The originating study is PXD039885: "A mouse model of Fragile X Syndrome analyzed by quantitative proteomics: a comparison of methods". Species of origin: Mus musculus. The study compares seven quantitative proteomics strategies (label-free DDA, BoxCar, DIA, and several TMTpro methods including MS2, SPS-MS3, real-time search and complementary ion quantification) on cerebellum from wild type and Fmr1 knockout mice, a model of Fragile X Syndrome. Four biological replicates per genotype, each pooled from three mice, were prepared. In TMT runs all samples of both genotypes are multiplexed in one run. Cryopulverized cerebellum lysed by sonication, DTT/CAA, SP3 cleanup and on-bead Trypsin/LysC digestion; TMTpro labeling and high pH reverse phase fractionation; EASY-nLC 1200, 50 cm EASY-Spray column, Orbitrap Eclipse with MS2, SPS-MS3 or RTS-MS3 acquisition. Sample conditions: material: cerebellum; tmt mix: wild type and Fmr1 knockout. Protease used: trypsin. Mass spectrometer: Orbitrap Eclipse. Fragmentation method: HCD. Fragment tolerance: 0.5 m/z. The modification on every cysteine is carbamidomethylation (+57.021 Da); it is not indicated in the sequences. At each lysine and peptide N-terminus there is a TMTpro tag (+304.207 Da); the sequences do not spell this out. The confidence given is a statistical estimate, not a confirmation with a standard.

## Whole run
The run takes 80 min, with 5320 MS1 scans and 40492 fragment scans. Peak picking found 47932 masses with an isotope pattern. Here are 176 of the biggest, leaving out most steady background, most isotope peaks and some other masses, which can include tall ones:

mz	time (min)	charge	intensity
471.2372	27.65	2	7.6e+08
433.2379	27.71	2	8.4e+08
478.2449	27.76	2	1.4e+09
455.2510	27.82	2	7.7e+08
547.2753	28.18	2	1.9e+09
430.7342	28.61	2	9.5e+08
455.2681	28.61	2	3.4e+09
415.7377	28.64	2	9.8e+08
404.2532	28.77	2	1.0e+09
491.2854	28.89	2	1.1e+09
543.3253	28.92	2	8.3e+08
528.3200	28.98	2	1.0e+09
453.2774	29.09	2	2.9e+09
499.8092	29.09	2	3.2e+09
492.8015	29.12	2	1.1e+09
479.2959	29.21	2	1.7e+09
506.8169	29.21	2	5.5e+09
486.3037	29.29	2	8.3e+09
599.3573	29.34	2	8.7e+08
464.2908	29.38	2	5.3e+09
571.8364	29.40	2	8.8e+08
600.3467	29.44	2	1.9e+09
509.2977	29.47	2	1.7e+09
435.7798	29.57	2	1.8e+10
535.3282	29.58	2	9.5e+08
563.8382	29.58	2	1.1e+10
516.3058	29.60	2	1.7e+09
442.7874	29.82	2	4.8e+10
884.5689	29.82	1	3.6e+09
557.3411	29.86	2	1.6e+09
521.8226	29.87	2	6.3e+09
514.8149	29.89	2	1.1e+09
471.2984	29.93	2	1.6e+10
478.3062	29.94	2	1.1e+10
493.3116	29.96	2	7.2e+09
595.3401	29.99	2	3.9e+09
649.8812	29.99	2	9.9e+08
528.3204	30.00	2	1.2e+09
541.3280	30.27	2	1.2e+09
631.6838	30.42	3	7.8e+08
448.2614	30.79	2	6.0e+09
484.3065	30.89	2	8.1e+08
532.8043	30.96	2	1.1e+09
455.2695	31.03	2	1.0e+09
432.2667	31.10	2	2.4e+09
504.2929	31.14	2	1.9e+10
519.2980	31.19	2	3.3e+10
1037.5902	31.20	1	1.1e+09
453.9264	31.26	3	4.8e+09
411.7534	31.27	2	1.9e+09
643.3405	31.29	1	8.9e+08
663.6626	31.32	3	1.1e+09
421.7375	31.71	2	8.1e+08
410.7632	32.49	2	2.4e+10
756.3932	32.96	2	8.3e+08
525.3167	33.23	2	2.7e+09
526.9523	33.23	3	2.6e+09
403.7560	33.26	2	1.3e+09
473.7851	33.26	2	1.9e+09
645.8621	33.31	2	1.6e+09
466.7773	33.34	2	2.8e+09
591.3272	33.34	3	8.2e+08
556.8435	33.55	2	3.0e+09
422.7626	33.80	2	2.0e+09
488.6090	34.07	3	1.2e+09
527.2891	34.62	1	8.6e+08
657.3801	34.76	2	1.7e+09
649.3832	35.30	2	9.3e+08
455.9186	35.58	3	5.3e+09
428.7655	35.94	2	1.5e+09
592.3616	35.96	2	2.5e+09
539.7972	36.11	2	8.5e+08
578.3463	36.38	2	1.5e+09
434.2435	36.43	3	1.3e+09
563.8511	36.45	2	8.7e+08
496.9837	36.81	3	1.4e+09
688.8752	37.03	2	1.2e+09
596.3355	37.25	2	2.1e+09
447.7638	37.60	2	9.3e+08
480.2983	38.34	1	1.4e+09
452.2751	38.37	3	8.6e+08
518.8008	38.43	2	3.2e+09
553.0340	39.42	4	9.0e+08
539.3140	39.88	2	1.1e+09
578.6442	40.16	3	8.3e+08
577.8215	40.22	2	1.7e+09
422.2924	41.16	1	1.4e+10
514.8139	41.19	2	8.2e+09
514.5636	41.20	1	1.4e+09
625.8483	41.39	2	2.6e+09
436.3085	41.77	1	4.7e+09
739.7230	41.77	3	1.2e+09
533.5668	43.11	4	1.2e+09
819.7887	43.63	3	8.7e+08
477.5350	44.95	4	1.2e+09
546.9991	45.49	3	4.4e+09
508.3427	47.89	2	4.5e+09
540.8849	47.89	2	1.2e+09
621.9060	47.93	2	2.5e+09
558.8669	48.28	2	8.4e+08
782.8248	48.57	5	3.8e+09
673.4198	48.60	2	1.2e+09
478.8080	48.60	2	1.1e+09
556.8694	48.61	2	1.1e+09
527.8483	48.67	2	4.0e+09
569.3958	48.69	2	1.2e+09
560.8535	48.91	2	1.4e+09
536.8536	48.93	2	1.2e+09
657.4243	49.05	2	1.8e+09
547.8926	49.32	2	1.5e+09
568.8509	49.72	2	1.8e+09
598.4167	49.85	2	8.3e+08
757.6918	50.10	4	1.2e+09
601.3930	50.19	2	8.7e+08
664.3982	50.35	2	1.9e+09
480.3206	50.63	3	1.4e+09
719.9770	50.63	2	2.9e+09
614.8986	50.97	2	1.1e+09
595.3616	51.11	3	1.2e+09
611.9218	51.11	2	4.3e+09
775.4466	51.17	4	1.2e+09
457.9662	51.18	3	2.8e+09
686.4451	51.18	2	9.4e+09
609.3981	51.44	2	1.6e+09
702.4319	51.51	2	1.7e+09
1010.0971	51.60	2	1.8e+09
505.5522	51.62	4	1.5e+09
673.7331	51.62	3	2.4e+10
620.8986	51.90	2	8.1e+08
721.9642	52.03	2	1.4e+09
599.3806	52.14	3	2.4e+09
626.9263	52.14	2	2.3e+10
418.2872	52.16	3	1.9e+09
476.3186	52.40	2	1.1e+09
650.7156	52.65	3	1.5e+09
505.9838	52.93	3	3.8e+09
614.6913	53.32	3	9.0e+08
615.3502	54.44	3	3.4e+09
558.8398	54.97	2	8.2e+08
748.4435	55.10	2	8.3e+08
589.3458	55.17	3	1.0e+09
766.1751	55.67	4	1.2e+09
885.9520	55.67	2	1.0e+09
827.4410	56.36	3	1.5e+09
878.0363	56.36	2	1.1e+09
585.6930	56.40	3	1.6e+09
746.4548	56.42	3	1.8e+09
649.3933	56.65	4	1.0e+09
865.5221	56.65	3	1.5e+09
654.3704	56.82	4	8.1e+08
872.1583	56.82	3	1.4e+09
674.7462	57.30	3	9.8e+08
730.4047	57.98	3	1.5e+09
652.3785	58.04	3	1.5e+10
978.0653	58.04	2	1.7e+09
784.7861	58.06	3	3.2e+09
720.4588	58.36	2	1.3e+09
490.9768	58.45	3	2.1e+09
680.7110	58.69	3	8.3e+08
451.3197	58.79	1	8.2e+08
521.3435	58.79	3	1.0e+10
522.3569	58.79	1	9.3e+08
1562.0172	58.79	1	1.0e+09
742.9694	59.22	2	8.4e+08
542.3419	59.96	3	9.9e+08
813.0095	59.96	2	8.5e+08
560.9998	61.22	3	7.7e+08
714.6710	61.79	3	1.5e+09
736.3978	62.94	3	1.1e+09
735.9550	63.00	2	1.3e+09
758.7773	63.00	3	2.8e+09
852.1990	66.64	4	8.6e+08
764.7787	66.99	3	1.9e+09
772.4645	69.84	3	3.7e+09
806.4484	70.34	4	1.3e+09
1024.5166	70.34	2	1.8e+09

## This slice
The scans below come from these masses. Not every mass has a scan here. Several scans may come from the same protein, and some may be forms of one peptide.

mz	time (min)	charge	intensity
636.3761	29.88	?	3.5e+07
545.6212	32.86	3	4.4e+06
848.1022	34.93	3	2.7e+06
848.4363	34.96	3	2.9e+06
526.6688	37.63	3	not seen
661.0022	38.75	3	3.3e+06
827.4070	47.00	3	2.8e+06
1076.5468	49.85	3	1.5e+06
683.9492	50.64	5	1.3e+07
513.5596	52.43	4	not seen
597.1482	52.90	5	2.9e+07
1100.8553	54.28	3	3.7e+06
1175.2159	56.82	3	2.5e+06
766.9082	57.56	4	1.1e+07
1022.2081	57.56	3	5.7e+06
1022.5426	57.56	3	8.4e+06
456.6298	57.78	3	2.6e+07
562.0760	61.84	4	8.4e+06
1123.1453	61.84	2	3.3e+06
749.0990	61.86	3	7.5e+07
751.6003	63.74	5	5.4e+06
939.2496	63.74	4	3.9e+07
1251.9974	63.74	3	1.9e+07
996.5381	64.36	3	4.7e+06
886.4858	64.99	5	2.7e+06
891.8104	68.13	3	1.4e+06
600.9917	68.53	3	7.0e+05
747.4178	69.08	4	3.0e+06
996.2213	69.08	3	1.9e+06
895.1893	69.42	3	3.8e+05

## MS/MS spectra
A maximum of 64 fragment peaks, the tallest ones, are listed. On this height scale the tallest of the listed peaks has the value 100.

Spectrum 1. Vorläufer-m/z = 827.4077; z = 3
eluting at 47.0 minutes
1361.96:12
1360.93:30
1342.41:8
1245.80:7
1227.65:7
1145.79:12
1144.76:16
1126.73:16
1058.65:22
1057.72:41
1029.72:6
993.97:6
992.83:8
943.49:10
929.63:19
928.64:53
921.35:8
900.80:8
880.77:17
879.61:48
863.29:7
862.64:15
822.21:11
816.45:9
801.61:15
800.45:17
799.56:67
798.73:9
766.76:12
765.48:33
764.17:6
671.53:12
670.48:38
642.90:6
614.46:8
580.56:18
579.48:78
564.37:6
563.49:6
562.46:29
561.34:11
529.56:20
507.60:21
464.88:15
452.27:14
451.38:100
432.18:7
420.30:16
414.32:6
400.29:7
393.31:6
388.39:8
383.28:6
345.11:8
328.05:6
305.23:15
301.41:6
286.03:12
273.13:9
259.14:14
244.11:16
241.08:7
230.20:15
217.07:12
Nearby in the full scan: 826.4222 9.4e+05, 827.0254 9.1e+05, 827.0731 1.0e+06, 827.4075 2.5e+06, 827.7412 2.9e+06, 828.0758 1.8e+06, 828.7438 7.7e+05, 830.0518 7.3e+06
Matched peaks:
ion	m/z
y3++	383.28
b1+	420.30
y1+	451.38
y1+ M+1	452.27
b5++	464.88
b2+	507.60
b6++	529.56
y2-NH3+	562.46
y2-NH3+ M+1	563.49
y2+	579.48
y2+ M+1	580.56
b8-H2O++	614.46
b3+	670.48
b3+ M+1	671.53
y3+	765.48
b4+	799.56
b4+ M+1	800.45
y4-NH3+	862.64
y4+	879.61
y4+ M+1	880.77
b5+	928.64
b5+ M+1	929.63
y5+	992.83
y5+ M+1	993.97
a6+	1029.72
b6+	1057.72
b6+ M+1	1058.65
b7-H2O+	1126.73
b7+	1144.76
b7+ M+1	1145.79
b8-H2O+	1227.65
b8+	1245.80
b9+	1360.93
b9+ M+1	1361.96
Possible peptides: {"DSYEEESTDQINWQK": "99%"}

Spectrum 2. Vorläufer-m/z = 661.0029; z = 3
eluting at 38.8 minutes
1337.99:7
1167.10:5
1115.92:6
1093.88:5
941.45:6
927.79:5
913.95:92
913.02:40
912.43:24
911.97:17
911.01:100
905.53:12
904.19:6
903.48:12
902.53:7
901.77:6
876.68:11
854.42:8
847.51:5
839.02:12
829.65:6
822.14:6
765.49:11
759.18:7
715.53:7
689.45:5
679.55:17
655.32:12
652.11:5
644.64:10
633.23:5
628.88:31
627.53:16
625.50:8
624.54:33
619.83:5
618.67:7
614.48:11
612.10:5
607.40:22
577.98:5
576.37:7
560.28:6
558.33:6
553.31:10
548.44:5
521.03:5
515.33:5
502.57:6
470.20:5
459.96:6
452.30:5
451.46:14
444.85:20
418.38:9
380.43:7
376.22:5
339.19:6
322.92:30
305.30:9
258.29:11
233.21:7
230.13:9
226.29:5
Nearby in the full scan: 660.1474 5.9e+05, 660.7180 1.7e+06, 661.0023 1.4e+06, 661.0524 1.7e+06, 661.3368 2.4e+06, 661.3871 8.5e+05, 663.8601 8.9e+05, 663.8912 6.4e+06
Matched peaks:
ion	m/z
y4++	258.29
y5++	322.92
y6++	380.43
y7++	444.85
y8++	502.57
y4+	515.33
b2+	553.31
b8++	612.10
b3+	624.54
b3+ M+1	625.50
y5-NH3+	627.53
y5+	644.64
precursor-H2O+++	655.32
y11++	679.55
y13++	765.49
b12++	847.51
b13++	904.19
b7+	1093.88
Possible peptides: {"FTAPQEDEDEARLR": "99%"}

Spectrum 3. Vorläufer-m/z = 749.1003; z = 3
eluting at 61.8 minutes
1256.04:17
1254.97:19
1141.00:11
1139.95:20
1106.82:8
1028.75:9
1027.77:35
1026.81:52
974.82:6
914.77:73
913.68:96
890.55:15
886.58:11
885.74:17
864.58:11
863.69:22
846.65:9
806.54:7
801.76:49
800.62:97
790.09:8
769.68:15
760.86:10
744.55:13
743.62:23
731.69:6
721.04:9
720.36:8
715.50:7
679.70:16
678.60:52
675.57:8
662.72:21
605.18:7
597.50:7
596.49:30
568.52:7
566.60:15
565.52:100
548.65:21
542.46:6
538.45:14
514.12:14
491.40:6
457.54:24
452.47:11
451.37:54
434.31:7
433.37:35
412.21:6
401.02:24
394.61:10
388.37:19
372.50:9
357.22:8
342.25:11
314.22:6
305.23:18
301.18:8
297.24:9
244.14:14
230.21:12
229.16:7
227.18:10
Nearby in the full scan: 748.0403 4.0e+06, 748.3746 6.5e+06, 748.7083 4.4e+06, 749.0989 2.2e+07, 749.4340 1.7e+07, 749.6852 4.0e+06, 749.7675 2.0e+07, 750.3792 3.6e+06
Matched peaks:
ion	m/z
b1+	433.37
b1+ M+1	434.31
y1+	451.37
y1+ M+1	452.47
b6++	514.12
y2+	565.52
y2+ M+1	566.60
a2+	568.52
b2+	596.49
b2+ M+1	597.50
y3+	678.60
y3+ M+1	679.70
a3+	715.50
b10++	720.36
b4+	800.62
b4+ M+1	801.76
y4+	806.54
y5-NH3+	846.65
y5+	863.69
y5+ M+1	864.58
b5+	913.68
b5+ M+1	914.77
y6-NH3+	974.82
b6+	1026.81
b6+ M+1	1027.77
y7+	1106.82
b7+	1139.95
b7+ M+1	1141.00
b8+	1254.97
b8+ M+1	1256.04
Possible peptides: {"QYFGILLDQGQLNK": "99%"}

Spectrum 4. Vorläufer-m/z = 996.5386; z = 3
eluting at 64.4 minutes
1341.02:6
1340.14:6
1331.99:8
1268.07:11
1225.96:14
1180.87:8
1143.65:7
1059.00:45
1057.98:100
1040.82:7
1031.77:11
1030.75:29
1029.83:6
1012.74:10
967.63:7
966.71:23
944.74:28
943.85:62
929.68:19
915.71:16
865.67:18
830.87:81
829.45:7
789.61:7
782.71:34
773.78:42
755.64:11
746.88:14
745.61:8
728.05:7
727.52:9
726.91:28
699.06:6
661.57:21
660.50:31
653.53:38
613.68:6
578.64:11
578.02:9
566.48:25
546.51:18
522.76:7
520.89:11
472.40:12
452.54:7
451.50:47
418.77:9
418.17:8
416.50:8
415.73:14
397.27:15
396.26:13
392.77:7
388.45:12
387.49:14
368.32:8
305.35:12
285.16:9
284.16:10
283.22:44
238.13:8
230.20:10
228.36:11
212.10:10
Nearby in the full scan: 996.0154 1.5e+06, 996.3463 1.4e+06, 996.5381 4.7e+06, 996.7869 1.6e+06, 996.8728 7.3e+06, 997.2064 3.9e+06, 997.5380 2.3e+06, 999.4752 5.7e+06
Matched peaks:
ion	m/z
y1+	451.50
y1+ M+1	452.54
b2+	546.51
y2+	566.48
b9++	613.68
y3+	653.53
b3+	660.50
a4+	745.61
b12-H2O++	746.88
b12++ or b4-H2O+	755.64
b4+	773.78
y4+	782.71
b13++	829.45
b5+	830.87
y5+	929.68
b6+	943.85
b6+ M+1	944.74
y6-H2O+	1012.74
a7+	1029.83
y6+	1030.75
y6+ M+1	1031.77
b7-NH3+	1040.82
b7+	1057.98
b7+ M+1	1059.00
y7+	1143.65
b9+	1225.96
y9+	1331.99
b10+	1340.14
b10+ M+1	1341.02
Possible peptides: {"LQNLGINPANIGFSTLTM[Oxidation]ESDK": "99%"}

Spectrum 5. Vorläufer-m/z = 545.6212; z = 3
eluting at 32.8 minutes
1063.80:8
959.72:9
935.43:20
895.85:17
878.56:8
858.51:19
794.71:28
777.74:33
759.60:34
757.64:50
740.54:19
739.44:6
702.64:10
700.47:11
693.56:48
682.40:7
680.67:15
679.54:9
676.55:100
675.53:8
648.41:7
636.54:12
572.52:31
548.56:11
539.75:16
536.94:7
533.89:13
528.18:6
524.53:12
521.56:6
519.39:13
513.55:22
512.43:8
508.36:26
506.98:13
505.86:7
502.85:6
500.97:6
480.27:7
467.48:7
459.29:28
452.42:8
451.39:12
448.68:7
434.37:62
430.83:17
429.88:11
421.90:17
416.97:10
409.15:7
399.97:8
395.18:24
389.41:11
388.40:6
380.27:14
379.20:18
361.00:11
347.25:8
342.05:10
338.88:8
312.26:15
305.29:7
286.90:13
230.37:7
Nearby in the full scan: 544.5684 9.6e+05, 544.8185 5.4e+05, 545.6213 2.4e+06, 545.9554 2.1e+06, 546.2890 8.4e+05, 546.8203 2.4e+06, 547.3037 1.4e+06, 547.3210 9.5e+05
Matched peaks:
ion	m/z
y3++	230.37
y4++ or y7+++	286.90
y2+	312.26
y6++	379.20
y7++	429.88
b5-H2O++	430.83
b1+	434.37
y3+	459.29
y8++	480.27
a2+	519.39
precursor-H2O+++	539.75
y4+	572.52
a3+	648.41
b3+	676.55
y5+	700.47
y6+	757.64
b4-H2O+	759.60
b4+	777.74
y7+	858.51
b5+	878.56
b6+	935.43
y8+	959.72
b7+	1063.80
Possible peptides: {"ELETTGQIM[Oxidation]HR": "99%"}

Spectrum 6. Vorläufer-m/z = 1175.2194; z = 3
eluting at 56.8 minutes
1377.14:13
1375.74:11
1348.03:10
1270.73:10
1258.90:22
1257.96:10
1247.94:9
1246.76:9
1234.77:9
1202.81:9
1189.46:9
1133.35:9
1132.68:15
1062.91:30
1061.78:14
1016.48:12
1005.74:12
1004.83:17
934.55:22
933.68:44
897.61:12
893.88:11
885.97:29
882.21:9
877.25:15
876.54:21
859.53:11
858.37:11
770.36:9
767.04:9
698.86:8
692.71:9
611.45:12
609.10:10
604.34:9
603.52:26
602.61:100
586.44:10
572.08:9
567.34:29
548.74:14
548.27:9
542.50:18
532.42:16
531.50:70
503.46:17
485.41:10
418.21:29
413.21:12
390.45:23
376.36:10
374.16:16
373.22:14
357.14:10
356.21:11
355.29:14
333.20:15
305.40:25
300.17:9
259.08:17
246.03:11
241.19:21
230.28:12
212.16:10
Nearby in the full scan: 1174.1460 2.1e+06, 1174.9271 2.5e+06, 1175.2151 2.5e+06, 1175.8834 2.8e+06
Matched peaks:
ion	m/z
y3+	333.20
a1+ or y7++	390.45
b2+	531.50
b2+ M+1	532.42
y5+	567.34
b3+	602.61
b3+ M+1	603.52
y8-NH3+	859.53
y8+	876.54
y9+	933.68
y9+ M+1	934.55
y11+	1061.78
y12+	1132.68
y14+	1246.76
y14+ M+1	1247.94
b9+	1257.96
y15+	1375.74
Possible peptides: {"ILAPGEEENLEFEEDEEGGAGAGPPDSFSAR": "99%"}

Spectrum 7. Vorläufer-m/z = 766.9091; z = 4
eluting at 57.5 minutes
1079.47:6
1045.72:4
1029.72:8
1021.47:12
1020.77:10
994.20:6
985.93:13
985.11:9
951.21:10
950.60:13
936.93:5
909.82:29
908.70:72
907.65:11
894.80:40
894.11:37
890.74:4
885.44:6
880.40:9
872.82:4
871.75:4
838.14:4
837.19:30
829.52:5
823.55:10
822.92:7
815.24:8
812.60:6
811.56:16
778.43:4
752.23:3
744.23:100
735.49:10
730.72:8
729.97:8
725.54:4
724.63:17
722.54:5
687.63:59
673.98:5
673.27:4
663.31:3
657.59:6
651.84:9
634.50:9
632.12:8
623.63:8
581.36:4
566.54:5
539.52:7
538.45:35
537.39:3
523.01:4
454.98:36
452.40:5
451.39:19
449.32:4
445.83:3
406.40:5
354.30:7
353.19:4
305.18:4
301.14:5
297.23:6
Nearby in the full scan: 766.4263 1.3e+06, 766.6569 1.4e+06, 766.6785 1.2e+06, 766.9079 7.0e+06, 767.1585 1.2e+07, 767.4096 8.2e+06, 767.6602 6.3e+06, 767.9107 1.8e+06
Matched peaks:
ion	m/z
b1+	406.40
y1+	451.39
y1+ M+1	452.40
y5++	454.98
b7++	523.01
y2+	538.45
y2+ M+1	539.52
b8++	566.54
b9++	623.63
b10++	687.63
y3+	724.63
y3+ M+1	725.54
b11++	744.23
y4+	811.56
y4+ M+1	812.60
b12++	837.19
b13++	894.11
b6+	907.65
y5+	908.70
y5+ M+1	909.82
b14++	950.60
b15-H2O++	985.11
b15++	994.20
b16-H2O++	1020.77
b16++	1029.72
Possible peptides: {"TGPFAEHSNQLWNISAVPSWSK": "99%"}

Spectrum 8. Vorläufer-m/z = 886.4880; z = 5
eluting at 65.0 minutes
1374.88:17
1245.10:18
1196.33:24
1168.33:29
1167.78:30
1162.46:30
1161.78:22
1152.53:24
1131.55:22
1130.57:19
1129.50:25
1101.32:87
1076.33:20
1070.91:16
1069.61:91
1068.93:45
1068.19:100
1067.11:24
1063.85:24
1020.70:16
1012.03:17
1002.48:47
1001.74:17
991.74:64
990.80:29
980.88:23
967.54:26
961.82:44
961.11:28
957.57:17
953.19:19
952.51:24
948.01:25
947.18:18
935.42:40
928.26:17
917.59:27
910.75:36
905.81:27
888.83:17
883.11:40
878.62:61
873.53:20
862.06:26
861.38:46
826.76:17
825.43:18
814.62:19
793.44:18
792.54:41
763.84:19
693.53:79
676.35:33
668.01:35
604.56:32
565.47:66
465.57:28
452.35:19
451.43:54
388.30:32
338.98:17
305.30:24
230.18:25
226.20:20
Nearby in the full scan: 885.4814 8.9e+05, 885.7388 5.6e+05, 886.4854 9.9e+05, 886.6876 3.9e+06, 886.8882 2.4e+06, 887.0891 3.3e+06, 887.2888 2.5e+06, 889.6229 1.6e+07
Matched peaks:
ion	m/z
y1++	226.20
y1+	451.43
y1+ M+1	452.35
y5++	465.57
y2+	565.47
b3+	604.56
b9++	668.01
y3+	693.53
y4+	792.54
y4+ M+1	793.44
b12++	825.43
b13++	861.38
precursor-H2O^5	883.11
b14++	917.59
y11++	947.18
b15++	961.11
b16-H2O++	1001.74
y12++	1020.70
b17++	1067.11
b18++	1131.55
y25+++	1162.46
b26+++	1167.78
y15-H2O++	1196.33
Possible peptides: {"AIDALREFNEEGALSVLQQFKESDLSHVQNK": "99%"}

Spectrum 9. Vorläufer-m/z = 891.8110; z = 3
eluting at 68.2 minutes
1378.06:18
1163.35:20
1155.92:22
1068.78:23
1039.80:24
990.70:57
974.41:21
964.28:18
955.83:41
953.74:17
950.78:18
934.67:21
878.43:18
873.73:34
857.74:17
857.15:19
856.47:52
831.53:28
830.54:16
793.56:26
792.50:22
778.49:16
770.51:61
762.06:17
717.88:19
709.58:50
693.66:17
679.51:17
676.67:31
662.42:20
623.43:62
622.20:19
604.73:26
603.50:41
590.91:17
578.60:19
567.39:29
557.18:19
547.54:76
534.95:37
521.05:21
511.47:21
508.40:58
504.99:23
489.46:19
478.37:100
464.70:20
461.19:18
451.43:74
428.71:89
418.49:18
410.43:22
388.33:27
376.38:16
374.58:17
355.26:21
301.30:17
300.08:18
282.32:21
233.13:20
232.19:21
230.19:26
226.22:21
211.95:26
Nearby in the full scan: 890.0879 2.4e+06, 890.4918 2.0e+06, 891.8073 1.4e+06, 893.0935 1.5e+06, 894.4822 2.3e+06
Matched peaks:
ion	m/z
y1++	226.22
y1+	451.43
b6++	478.37
y2+	508.40
b7++	534.95
b2+	567.39
y3+	623.43
b4+	709.58
y4+	770.51
b5+	856.47
b6+	955.83
y6+	990.70
b7+	1068.78
Possible peptides: {"YVAAM[Oxidation]VLSAAGDTLGYFN[Deamidated]GK": "99%"}

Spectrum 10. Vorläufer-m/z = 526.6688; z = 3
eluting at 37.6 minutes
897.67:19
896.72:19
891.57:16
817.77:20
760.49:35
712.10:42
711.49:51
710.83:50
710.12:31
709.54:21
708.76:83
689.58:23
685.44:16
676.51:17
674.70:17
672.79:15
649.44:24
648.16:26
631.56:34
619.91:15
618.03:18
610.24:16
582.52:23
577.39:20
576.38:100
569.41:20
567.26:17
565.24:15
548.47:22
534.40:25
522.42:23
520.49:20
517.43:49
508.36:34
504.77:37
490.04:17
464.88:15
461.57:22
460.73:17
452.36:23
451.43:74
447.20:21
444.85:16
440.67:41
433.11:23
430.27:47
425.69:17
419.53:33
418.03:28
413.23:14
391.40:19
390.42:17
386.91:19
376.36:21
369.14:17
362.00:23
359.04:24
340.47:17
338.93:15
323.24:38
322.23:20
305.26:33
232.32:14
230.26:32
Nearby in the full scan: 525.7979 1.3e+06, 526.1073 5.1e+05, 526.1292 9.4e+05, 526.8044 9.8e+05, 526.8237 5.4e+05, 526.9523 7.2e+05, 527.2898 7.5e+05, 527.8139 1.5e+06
Matched peaks: no ion series assigned
Possible peptides: unidentified

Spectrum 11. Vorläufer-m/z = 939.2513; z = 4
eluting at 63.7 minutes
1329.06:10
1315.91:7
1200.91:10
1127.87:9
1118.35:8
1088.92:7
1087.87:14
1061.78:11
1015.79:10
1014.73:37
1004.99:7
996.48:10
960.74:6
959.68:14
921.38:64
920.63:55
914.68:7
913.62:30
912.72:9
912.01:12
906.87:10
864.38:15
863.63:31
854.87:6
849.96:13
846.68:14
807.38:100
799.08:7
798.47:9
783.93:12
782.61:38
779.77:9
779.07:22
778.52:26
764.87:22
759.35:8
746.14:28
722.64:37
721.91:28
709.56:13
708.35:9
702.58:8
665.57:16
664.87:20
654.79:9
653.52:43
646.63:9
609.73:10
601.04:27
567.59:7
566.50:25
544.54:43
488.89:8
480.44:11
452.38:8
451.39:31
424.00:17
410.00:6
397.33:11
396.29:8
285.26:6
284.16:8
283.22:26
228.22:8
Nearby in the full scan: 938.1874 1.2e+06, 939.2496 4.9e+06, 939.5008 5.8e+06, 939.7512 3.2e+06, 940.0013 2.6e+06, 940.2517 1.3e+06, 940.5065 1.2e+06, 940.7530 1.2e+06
Against scan 4, this peptide measures about 766.38 Da heavier. The peaks in common include scan 4's y1+, y2+, y3+ and y4+.
Matched peaks:
ion	m/z
b4++	424.00
y1+	451.39
b5++	480.44
b6++	544.54
y2+	566.50
y2+ M+1	567.59
b7++	601.04
y3+	653.52
b3+	709.56
b10++	778.52
y4+	782.61
b11++	807.38
b4+	846.68
b12++	863.63
y5+	913.62
y5+ M+1	914.68
b13++	920.63
b5+	959.68
b5+ M+1	960.74
b15++	1004.99
y6+	1014.73
y6+ M+1	1015.79
b16++	1061.78
b6+	1087.87
b6+ M+1	1088.92
b17++	1118.35
y7+	1127.87
b7+	1200.91
y9+	1315.91
Possible peptides: {"FQEHLQLQNLGINPANIGFSTLTMESDK": "99%"}

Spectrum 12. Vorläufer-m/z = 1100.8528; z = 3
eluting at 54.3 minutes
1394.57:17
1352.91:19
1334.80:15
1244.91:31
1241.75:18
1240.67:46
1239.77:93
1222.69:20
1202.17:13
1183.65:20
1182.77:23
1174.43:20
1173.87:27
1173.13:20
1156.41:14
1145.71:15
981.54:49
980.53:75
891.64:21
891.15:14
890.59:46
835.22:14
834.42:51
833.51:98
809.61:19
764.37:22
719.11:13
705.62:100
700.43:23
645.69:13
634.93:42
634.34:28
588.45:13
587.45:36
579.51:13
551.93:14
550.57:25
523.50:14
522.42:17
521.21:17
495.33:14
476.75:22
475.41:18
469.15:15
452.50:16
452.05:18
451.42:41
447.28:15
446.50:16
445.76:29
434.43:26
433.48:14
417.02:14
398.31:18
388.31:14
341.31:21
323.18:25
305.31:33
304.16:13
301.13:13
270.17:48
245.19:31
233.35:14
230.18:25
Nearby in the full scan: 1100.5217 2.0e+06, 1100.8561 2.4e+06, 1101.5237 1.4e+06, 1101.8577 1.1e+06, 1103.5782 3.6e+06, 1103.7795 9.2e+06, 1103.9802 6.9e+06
Matched peaks:
ion	m/z
y2+	304.16
b1+	434.43
y5+	579.51
b9++	587.45
b3+	634.34
b4+	705.62
b5+	833.51
b5+ M+1	834.42
b6+	890.59
y9+	980.53
y9+ M+1	981.54
b9+	1173.87
y11+	1182.77
y11+ M+1	1183.65
y12-NH3+	1222.69
y12+	1239.77
y12+ M+1	1240.67
b10+	1244.91
y13-H2O+	1334.80
y13+	1352.91
Possible peptides: {"ESLAQGPDAATADELSSLGSDSEANGFAER selected as M+1": "98%"}

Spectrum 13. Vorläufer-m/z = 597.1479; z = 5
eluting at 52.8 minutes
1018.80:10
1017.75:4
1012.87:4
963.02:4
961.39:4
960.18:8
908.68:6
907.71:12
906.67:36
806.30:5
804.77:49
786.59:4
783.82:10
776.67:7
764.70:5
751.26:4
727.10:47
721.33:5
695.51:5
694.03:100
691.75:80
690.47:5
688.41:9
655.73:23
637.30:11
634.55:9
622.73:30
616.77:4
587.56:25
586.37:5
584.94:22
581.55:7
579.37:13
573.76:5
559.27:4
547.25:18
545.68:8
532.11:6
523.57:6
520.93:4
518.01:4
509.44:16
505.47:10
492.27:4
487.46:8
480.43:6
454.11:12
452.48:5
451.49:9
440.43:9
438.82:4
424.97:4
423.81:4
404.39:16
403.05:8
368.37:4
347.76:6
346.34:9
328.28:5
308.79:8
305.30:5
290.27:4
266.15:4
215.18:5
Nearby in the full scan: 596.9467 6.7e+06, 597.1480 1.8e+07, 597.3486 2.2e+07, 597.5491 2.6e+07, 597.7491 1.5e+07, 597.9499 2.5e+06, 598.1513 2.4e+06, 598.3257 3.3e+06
Matched peaks:
ion	m/z
b5++	403.05
b1+	404.39
y1+	451.49
b2-H2O+	487.46
b2+	505.47
y9+++	584.94
y10+++	622.73
b3+	634.55
y11+++	655.73
b4+	691.75
y12+++	694.03
y13+++	727.10
y15+++	783.82
b5-H2O+	786.59
b5+	804.77
b7+	1018.80
Possible peptides: {"VTEGLVDVILYHQPDDKK": "95%"}

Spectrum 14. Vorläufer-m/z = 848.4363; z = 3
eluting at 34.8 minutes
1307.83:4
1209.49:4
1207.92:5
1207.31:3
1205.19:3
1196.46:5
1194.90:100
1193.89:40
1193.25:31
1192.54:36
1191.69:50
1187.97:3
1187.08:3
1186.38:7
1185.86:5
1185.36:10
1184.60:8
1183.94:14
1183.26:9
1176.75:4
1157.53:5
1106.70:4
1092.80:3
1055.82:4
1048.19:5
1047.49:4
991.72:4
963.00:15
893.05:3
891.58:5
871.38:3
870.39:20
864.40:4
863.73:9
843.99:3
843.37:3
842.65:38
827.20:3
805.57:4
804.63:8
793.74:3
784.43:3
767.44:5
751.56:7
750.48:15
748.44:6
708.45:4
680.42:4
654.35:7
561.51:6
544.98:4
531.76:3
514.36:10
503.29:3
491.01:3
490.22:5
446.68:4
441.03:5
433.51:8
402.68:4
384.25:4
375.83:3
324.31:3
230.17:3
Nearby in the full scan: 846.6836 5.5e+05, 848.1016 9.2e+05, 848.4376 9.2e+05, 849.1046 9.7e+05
Matched peaks:
ion	m/z
b1+	433.51
y5+	514.36
b2+	561.51
y7-NH3+	750.48
y7-NH3+ M+1	751.56
y7+	767.44
b4+	804.63
b4+ M+1	805.57
y8-NH3+ or a5+	863.73
y17++	870.39
b5+	891.58
y20++	1055.82
b8+	1106.70
y12+	1307.83
Possible peptides: {"QQNESAGSEAQEVIPRPAGNR selected as M+1": "99%"}

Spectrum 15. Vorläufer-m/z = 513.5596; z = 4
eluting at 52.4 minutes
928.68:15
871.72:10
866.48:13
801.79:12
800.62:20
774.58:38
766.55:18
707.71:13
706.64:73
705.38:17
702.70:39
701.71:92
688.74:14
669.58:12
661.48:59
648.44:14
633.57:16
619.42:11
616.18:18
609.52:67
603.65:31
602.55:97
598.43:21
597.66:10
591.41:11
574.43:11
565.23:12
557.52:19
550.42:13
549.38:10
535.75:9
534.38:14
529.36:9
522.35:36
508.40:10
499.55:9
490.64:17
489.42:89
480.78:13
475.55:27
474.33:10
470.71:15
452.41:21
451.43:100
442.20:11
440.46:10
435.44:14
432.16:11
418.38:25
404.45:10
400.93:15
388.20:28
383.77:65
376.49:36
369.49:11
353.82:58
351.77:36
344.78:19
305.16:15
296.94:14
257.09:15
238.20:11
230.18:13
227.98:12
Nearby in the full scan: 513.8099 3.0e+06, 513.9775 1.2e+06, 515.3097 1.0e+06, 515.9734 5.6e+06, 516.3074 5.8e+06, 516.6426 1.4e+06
Matched peaks:
ion	m/z
y4++	353.82
b1+	376.49
y1+	451.43
y1+ M+1	452.41
b2+	489.42
y2+	522.35
b8++	557.52
b3+	602.55
b3+ M+1	603.65
y3+	609.52
b4+	701.71
b4+ M+1	702.70
y4+	706.64
y4+ M+1	707.71
b5+	800.62
b5+ M+1	801.79
b6+	928.68
Possible peptides: {"ALIVVQQGMTPSAK": "99%"}

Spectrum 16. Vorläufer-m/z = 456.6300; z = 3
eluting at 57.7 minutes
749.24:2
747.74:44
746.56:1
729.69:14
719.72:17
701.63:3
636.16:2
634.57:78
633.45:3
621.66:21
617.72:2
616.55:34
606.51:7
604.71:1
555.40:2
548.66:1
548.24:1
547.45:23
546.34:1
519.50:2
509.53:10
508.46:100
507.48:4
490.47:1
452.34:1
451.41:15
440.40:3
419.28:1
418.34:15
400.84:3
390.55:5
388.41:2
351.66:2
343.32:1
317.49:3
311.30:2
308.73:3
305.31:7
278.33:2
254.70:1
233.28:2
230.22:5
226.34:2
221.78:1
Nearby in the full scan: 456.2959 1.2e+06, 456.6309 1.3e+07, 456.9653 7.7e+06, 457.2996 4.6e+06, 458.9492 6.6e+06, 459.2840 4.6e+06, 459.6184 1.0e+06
Matched peaks:
ion	m/z
a1+	390.55
b1+	418.34
b1+ M+1	419.28
y1+	451.41
y1+ M+1	452.34
y2+	508.46
y2+ M+1	509.53
a3+	606.51
b3-H2O+	616.55
b3-H2O+ M+1	617.72
y3+	621.66
b3+	634.57
b4-H2O+	729.69
b4+	747.74
Possible peptides: {"ITDIIGK": "50%", "LESLLGK": "10%", "LESLIGK": "10%", "LESILGK": "10%"}

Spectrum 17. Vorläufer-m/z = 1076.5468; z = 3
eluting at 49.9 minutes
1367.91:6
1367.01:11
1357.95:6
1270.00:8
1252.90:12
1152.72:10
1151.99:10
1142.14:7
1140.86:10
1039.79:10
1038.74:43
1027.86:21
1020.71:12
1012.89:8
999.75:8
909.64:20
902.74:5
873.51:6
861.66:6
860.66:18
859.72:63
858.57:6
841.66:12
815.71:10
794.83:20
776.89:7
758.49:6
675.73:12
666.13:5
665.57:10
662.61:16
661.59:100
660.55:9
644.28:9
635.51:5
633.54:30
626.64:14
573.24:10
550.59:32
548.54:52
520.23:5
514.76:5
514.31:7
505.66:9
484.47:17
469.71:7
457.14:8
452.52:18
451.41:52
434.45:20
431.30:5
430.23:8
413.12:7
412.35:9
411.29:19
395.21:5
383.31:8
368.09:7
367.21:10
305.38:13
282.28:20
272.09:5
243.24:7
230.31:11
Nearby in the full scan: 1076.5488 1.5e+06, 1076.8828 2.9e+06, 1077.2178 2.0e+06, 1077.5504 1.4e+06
Matched peaks:
ion	m/z
b1+	434.45
y1+	451.41
y1+ M+1	452.52
b2+	548.54
y2+	550.59
a3+	633.54
b9++	635.51
b3+	661.59
b3+ M+1	662.61
y3+	665.57
b4+	758.49
b5-H2O+	841.66
b5+	859.72
b5+ M+1	860.66
y5+	909.64
a7+	999.75
y6-H2O+	1020.71
b7+	1027.86
y6+	1038.74
y6+ M+1	1039.79
b8+	1140.86
y8+	1252.90
b9+	1270.00
Possible peptides: {"ENIPTPALESTESSNTTIEDEDVK": "99%"}

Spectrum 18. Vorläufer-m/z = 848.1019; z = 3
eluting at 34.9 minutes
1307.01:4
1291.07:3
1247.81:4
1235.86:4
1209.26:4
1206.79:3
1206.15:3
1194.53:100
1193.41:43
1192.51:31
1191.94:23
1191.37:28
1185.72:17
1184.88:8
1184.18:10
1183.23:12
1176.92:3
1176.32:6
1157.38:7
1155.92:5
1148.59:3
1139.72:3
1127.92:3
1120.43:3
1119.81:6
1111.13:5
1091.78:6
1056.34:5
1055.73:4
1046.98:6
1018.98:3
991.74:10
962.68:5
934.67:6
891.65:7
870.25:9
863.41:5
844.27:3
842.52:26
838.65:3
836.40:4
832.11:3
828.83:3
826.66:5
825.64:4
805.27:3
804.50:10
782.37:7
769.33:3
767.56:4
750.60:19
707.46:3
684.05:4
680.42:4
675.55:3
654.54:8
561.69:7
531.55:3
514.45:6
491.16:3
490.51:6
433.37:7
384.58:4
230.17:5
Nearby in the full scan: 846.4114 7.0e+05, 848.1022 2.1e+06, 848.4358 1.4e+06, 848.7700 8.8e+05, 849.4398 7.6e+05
Matched peaks:
ion	m/z
b1+	433.37
y5+	514.45
b3+	675.55
y7-NH3+	750.60
y7+	767.56
b4+	804.50
y16++	826.66
b13++	832.11
precursor-H2O+++	842.52
y17++	870.25
b5+	891.65
y19++	991.74
y20++	1055.73
b19++	1127.92
b20++	1184.88
b9+	1235.86
Possible peptides: {"QQNESAGSEAQEVIPRPAGNR": "99%"}

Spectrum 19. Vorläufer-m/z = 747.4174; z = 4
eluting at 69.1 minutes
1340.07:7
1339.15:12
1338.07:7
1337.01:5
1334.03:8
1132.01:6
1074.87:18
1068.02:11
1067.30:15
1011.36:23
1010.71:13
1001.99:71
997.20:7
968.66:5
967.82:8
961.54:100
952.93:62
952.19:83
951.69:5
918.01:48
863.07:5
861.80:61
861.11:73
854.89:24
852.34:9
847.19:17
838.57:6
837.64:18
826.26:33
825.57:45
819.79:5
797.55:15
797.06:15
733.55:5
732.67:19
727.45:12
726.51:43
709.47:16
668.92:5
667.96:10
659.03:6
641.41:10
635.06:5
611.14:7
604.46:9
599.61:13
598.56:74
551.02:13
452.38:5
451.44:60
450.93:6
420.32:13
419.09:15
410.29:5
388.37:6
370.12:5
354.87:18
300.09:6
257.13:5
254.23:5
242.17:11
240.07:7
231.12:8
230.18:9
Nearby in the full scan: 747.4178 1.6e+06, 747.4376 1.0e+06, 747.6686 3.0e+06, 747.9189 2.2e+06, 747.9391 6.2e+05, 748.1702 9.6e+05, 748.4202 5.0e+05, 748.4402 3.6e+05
Relative to scan 8, this peptide measures about 1441.76 Da lighter. The peaks in common include scan 8's b3+, b9++, b12++, b13++, b17++ and y1+. Moved by the same mass, divided by the ion's charge: scan 8's y12++ to 300.09 (y2++ here).
Matched peaks:
ion	m/z
y2++	300.09
y1+	451.44
y1+ M+1	452.38
y2+	598.56
y2+ M+1	599.61
b3+	604.46
b8++	611.14
b9++	667.96
y3-NH3+	709.47
y3+	726.51
y3+ M+1	727.45
b10++	732.67
b11++	797.06
b12++	825.57
y4-NH3+	837.64
y4-NH3+ M+1	838.57
b13-H2O++	852.34
b13++	861.11
b15-H2O++	952.19
y5+	967.82
y5+ M+1	968.66
b16++	1010.71
b17++	1067.30
y9+	1338.07
Possible peptides: {"AIDALREFNEEGALSVLQQFK": "99%"}

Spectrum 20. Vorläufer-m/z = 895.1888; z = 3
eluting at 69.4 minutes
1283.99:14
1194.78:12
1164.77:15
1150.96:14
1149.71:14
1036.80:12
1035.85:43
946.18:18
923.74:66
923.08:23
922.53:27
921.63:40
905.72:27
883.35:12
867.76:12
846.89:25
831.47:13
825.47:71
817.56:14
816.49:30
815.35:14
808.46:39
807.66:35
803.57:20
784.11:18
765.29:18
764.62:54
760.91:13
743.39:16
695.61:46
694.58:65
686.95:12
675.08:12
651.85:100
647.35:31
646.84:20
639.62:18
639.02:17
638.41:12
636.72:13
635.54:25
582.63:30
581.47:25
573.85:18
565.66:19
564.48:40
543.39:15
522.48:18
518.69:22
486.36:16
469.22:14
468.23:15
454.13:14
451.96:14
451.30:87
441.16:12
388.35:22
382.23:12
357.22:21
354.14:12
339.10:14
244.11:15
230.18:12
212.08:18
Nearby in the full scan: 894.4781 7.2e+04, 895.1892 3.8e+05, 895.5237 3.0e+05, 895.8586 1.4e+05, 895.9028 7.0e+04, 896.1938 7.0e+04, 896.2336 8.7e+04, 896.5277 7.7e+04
Matched peaks:
ion	m/z
y1+	451.30
b1+	468.23
y7++ or b6++	518.69
y2+	564.48
y2+ M+1	565.66
b2+	581.47
y3+	651.85
b3+	694.58
y11++ or b10++	760.91
y4+	764.62
b4+	807.66
y6-NH3+	905.72
b5+	921.63
y7+	1035.85
y7+ M+1	1036.80
y8+	1164.77
Possible peptides: {"YLLLNNQELNELSAISLK": "99%"}

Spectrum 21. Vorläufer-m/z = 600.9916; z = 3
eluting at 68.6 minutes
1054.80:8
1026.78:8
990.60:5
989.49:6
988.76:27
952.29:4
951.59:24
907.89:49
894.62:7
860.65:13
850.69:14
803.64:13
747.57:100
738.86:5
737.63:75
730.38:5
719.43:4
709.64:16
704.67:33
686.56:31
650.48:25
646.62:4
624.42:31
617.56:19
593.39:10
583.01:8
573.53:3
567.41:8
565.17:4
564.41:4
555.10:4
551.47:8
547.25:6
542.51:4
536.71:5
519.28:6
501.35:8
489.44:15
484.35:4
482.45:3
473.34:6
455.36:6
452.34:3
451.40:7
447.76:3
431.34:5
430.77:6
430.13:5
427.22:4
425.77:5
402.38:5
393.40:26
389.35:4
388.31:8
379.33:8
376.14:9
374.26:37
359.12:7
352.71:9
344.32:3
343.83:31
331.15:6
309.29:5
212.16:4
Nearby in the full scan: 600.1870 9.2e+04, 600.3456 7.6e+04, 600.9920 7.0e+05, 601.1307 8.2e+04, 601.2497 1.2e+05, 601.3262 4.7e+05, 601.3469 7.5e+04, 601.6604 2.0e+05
Matched peaks:
ion	m/z
y7++	374.26
b2+	567.41
y5+	593.39
b3+	624.42
y6+	650.48
a4+	709.64
b4+	737.63
y7+	747.57
b5+	850.69
y8+	894.62
b6+	907.89
y9+	951.59
b7+	1054.80
Possible peptides: {"FDGLLGFPGGFVDR": "99%"}

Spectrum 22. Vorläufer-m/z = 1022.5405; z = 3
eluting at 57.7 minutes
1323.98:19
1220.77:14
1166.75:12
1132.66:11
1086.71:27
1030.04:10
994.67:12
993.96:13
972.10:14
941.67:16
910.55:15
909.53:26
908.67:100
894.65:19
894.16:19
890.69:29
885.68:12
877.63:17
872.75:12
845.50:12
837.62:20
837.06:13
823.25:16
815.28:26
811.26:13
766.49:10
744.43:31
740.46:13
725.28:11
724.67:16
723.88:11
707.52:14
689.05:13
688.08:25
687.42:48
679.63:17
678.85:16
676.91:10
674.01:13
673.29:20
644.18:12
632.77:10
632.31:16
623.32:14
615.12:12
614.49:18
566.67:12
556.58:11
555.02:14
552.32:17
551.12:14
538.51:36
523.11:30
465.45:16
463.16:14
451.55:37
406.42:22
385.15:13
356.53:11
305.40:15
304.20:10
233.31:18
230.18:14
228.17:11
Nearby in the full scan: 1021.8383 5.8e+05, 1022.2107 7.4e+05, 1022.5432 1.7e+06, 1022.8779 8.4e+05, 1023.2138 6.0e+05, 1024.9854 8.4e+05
Matched peaks:
ion	m/z
b1+	406.42
y1+	451.55
b7++	523.11
y2+	538.51
b8++	566.67
b10++	687.42
b4+	707.52
y3+	724.67
b12++	837.06
b13-H2O++	885.68
b13++	894.65
y5+	908.67
y5+ M+1	909.53
b15++	994.67
Possible peptides: {"TGPFAEHSNQLWN[Deamidated]ISAVPSWSK": "30%", "TGPFAEHSNQLWNISAVPSWSK selected as M+1": "20%", "TGPFAEHSN[Deamidated]QLWNISAVPSWSK": "10%", "TGPFAEHSNQ[Deamidated]LWNISAVPSWSK": "10%"}

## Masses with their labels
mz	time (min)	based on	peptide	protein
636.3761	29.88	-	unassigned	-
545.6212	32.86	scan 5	ELETTGQIM[Oxidation]HR	Nipbl
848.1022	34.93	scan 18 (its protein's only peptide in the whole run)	QQNESAGSEAQEVIPRPAGNR	Snip1 (rests on one peptide)
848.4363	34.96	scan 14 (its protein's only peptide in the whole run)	QQNESAGSEAQEVIPRPAGNR selected as M+1	Snip1 (rests on one peptide)
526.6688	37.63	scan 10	unassigned	-
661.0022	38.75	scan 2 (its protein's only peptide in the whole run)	FTAPQEDEDEARLR	Mast1 (rests on one peptide)
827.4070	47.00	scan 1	DSYEEESTDQINWQK	Exd2
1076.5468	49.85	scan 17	ENIPTPALESTESSNTTIEDEDVK	a variant or close relative of Camk2d
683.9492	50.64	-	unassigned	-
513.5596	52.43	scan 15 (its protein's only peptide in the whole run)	ALIVVQQGMTPSAK	Polr2e (rests on one peptide)
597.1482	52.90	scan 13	VTEGLVDVILYHQPDDKK	Hnrnpr
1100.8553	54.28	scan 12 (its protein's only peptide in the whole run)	ESLAQGPDAATADELSSLGSDSEANGFAER selected as M+1	Tbc1d10a (rests on one peptide)
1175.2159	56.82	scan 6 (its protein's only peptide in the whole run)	ILAPGEEENLEFEEDEEGGAGAGPPDSFSAR	Aida (rests on one peptide)
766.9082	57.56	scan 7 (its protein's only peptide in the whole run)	TGPFAEHSNQLWNISAVPSWSK	Ptpa (rests on one peptide)
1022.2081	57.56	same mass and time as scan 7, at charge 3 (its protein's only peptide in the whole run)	TGPFAEHSNQLWNISAVPSWSK	Ptpa (rests on one peptide)
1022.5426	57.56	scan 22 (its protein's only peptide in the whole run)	TGPFAEHSNQLWN[Deamidated]ISAVPSWSK (only a guess)	Ptpa, if the peptide is right (rests on one peptide)
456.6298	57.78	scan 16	ITDIIGK (only a guess)	-
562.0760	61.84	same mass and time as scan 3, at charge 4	QYFGILLDQGQLNK	Cltc
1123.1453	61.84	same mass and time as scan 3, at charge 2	QYFGILLDQGQLNK	Cltc
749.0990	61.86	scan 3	QYFGILLDQGQLNK	Cltc
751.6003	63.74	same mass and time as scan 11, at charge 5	FQEHLQLQNLGINPANIGFSTLTMESDK	Cltc
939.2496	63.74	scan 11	FQEHLQLQNLGINPANIGFSTLTMESDK	Cltc
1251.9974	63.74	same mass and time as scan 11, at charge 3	FQEHLQLQNLGINPANIGFSTLTMESDK	Cltc
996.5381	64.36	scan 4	LQNLGINPANIGFSTLTM[Oxidation]ESDK	Cltc
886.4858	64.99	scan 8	AIDALREFNEEGALSVLQQFKESDLSHVQNK	Hnrnpr
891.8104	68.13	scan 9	YVAAM[Oxidation]VLSAAGDTLGYFN[Deamidated]GK	Adprh
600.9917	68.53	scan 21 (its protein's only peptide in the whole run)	FDGLLGFPGGFVDR	Nudt16l1 (rests on one peptide)
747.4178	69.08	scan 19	AIDALREFNEEGALSVLQQFK	Hnrnpr
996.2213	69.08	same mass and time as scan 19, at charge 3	AIDALREFNEEGALSVLQQFK	Hnrnpr
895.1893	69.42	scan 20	YLLLNNQELNELSAISLK	Trpc4ap

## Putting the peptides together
- Scans 3, 4 and 11: 3 peptides of Clathrin heavy chain 1 (Cltc, Q68FD5). These scans cover residues 9-36 and 416-429 of its 1675 residues.
- Scans 8, 13 and 19: 3 peptides of Heterogeneous nuclear ribonucleoprotein Q (Hnrnpr, Q8VHM5). These scans cover residues 64-94 and 269-286 of its 632 residues.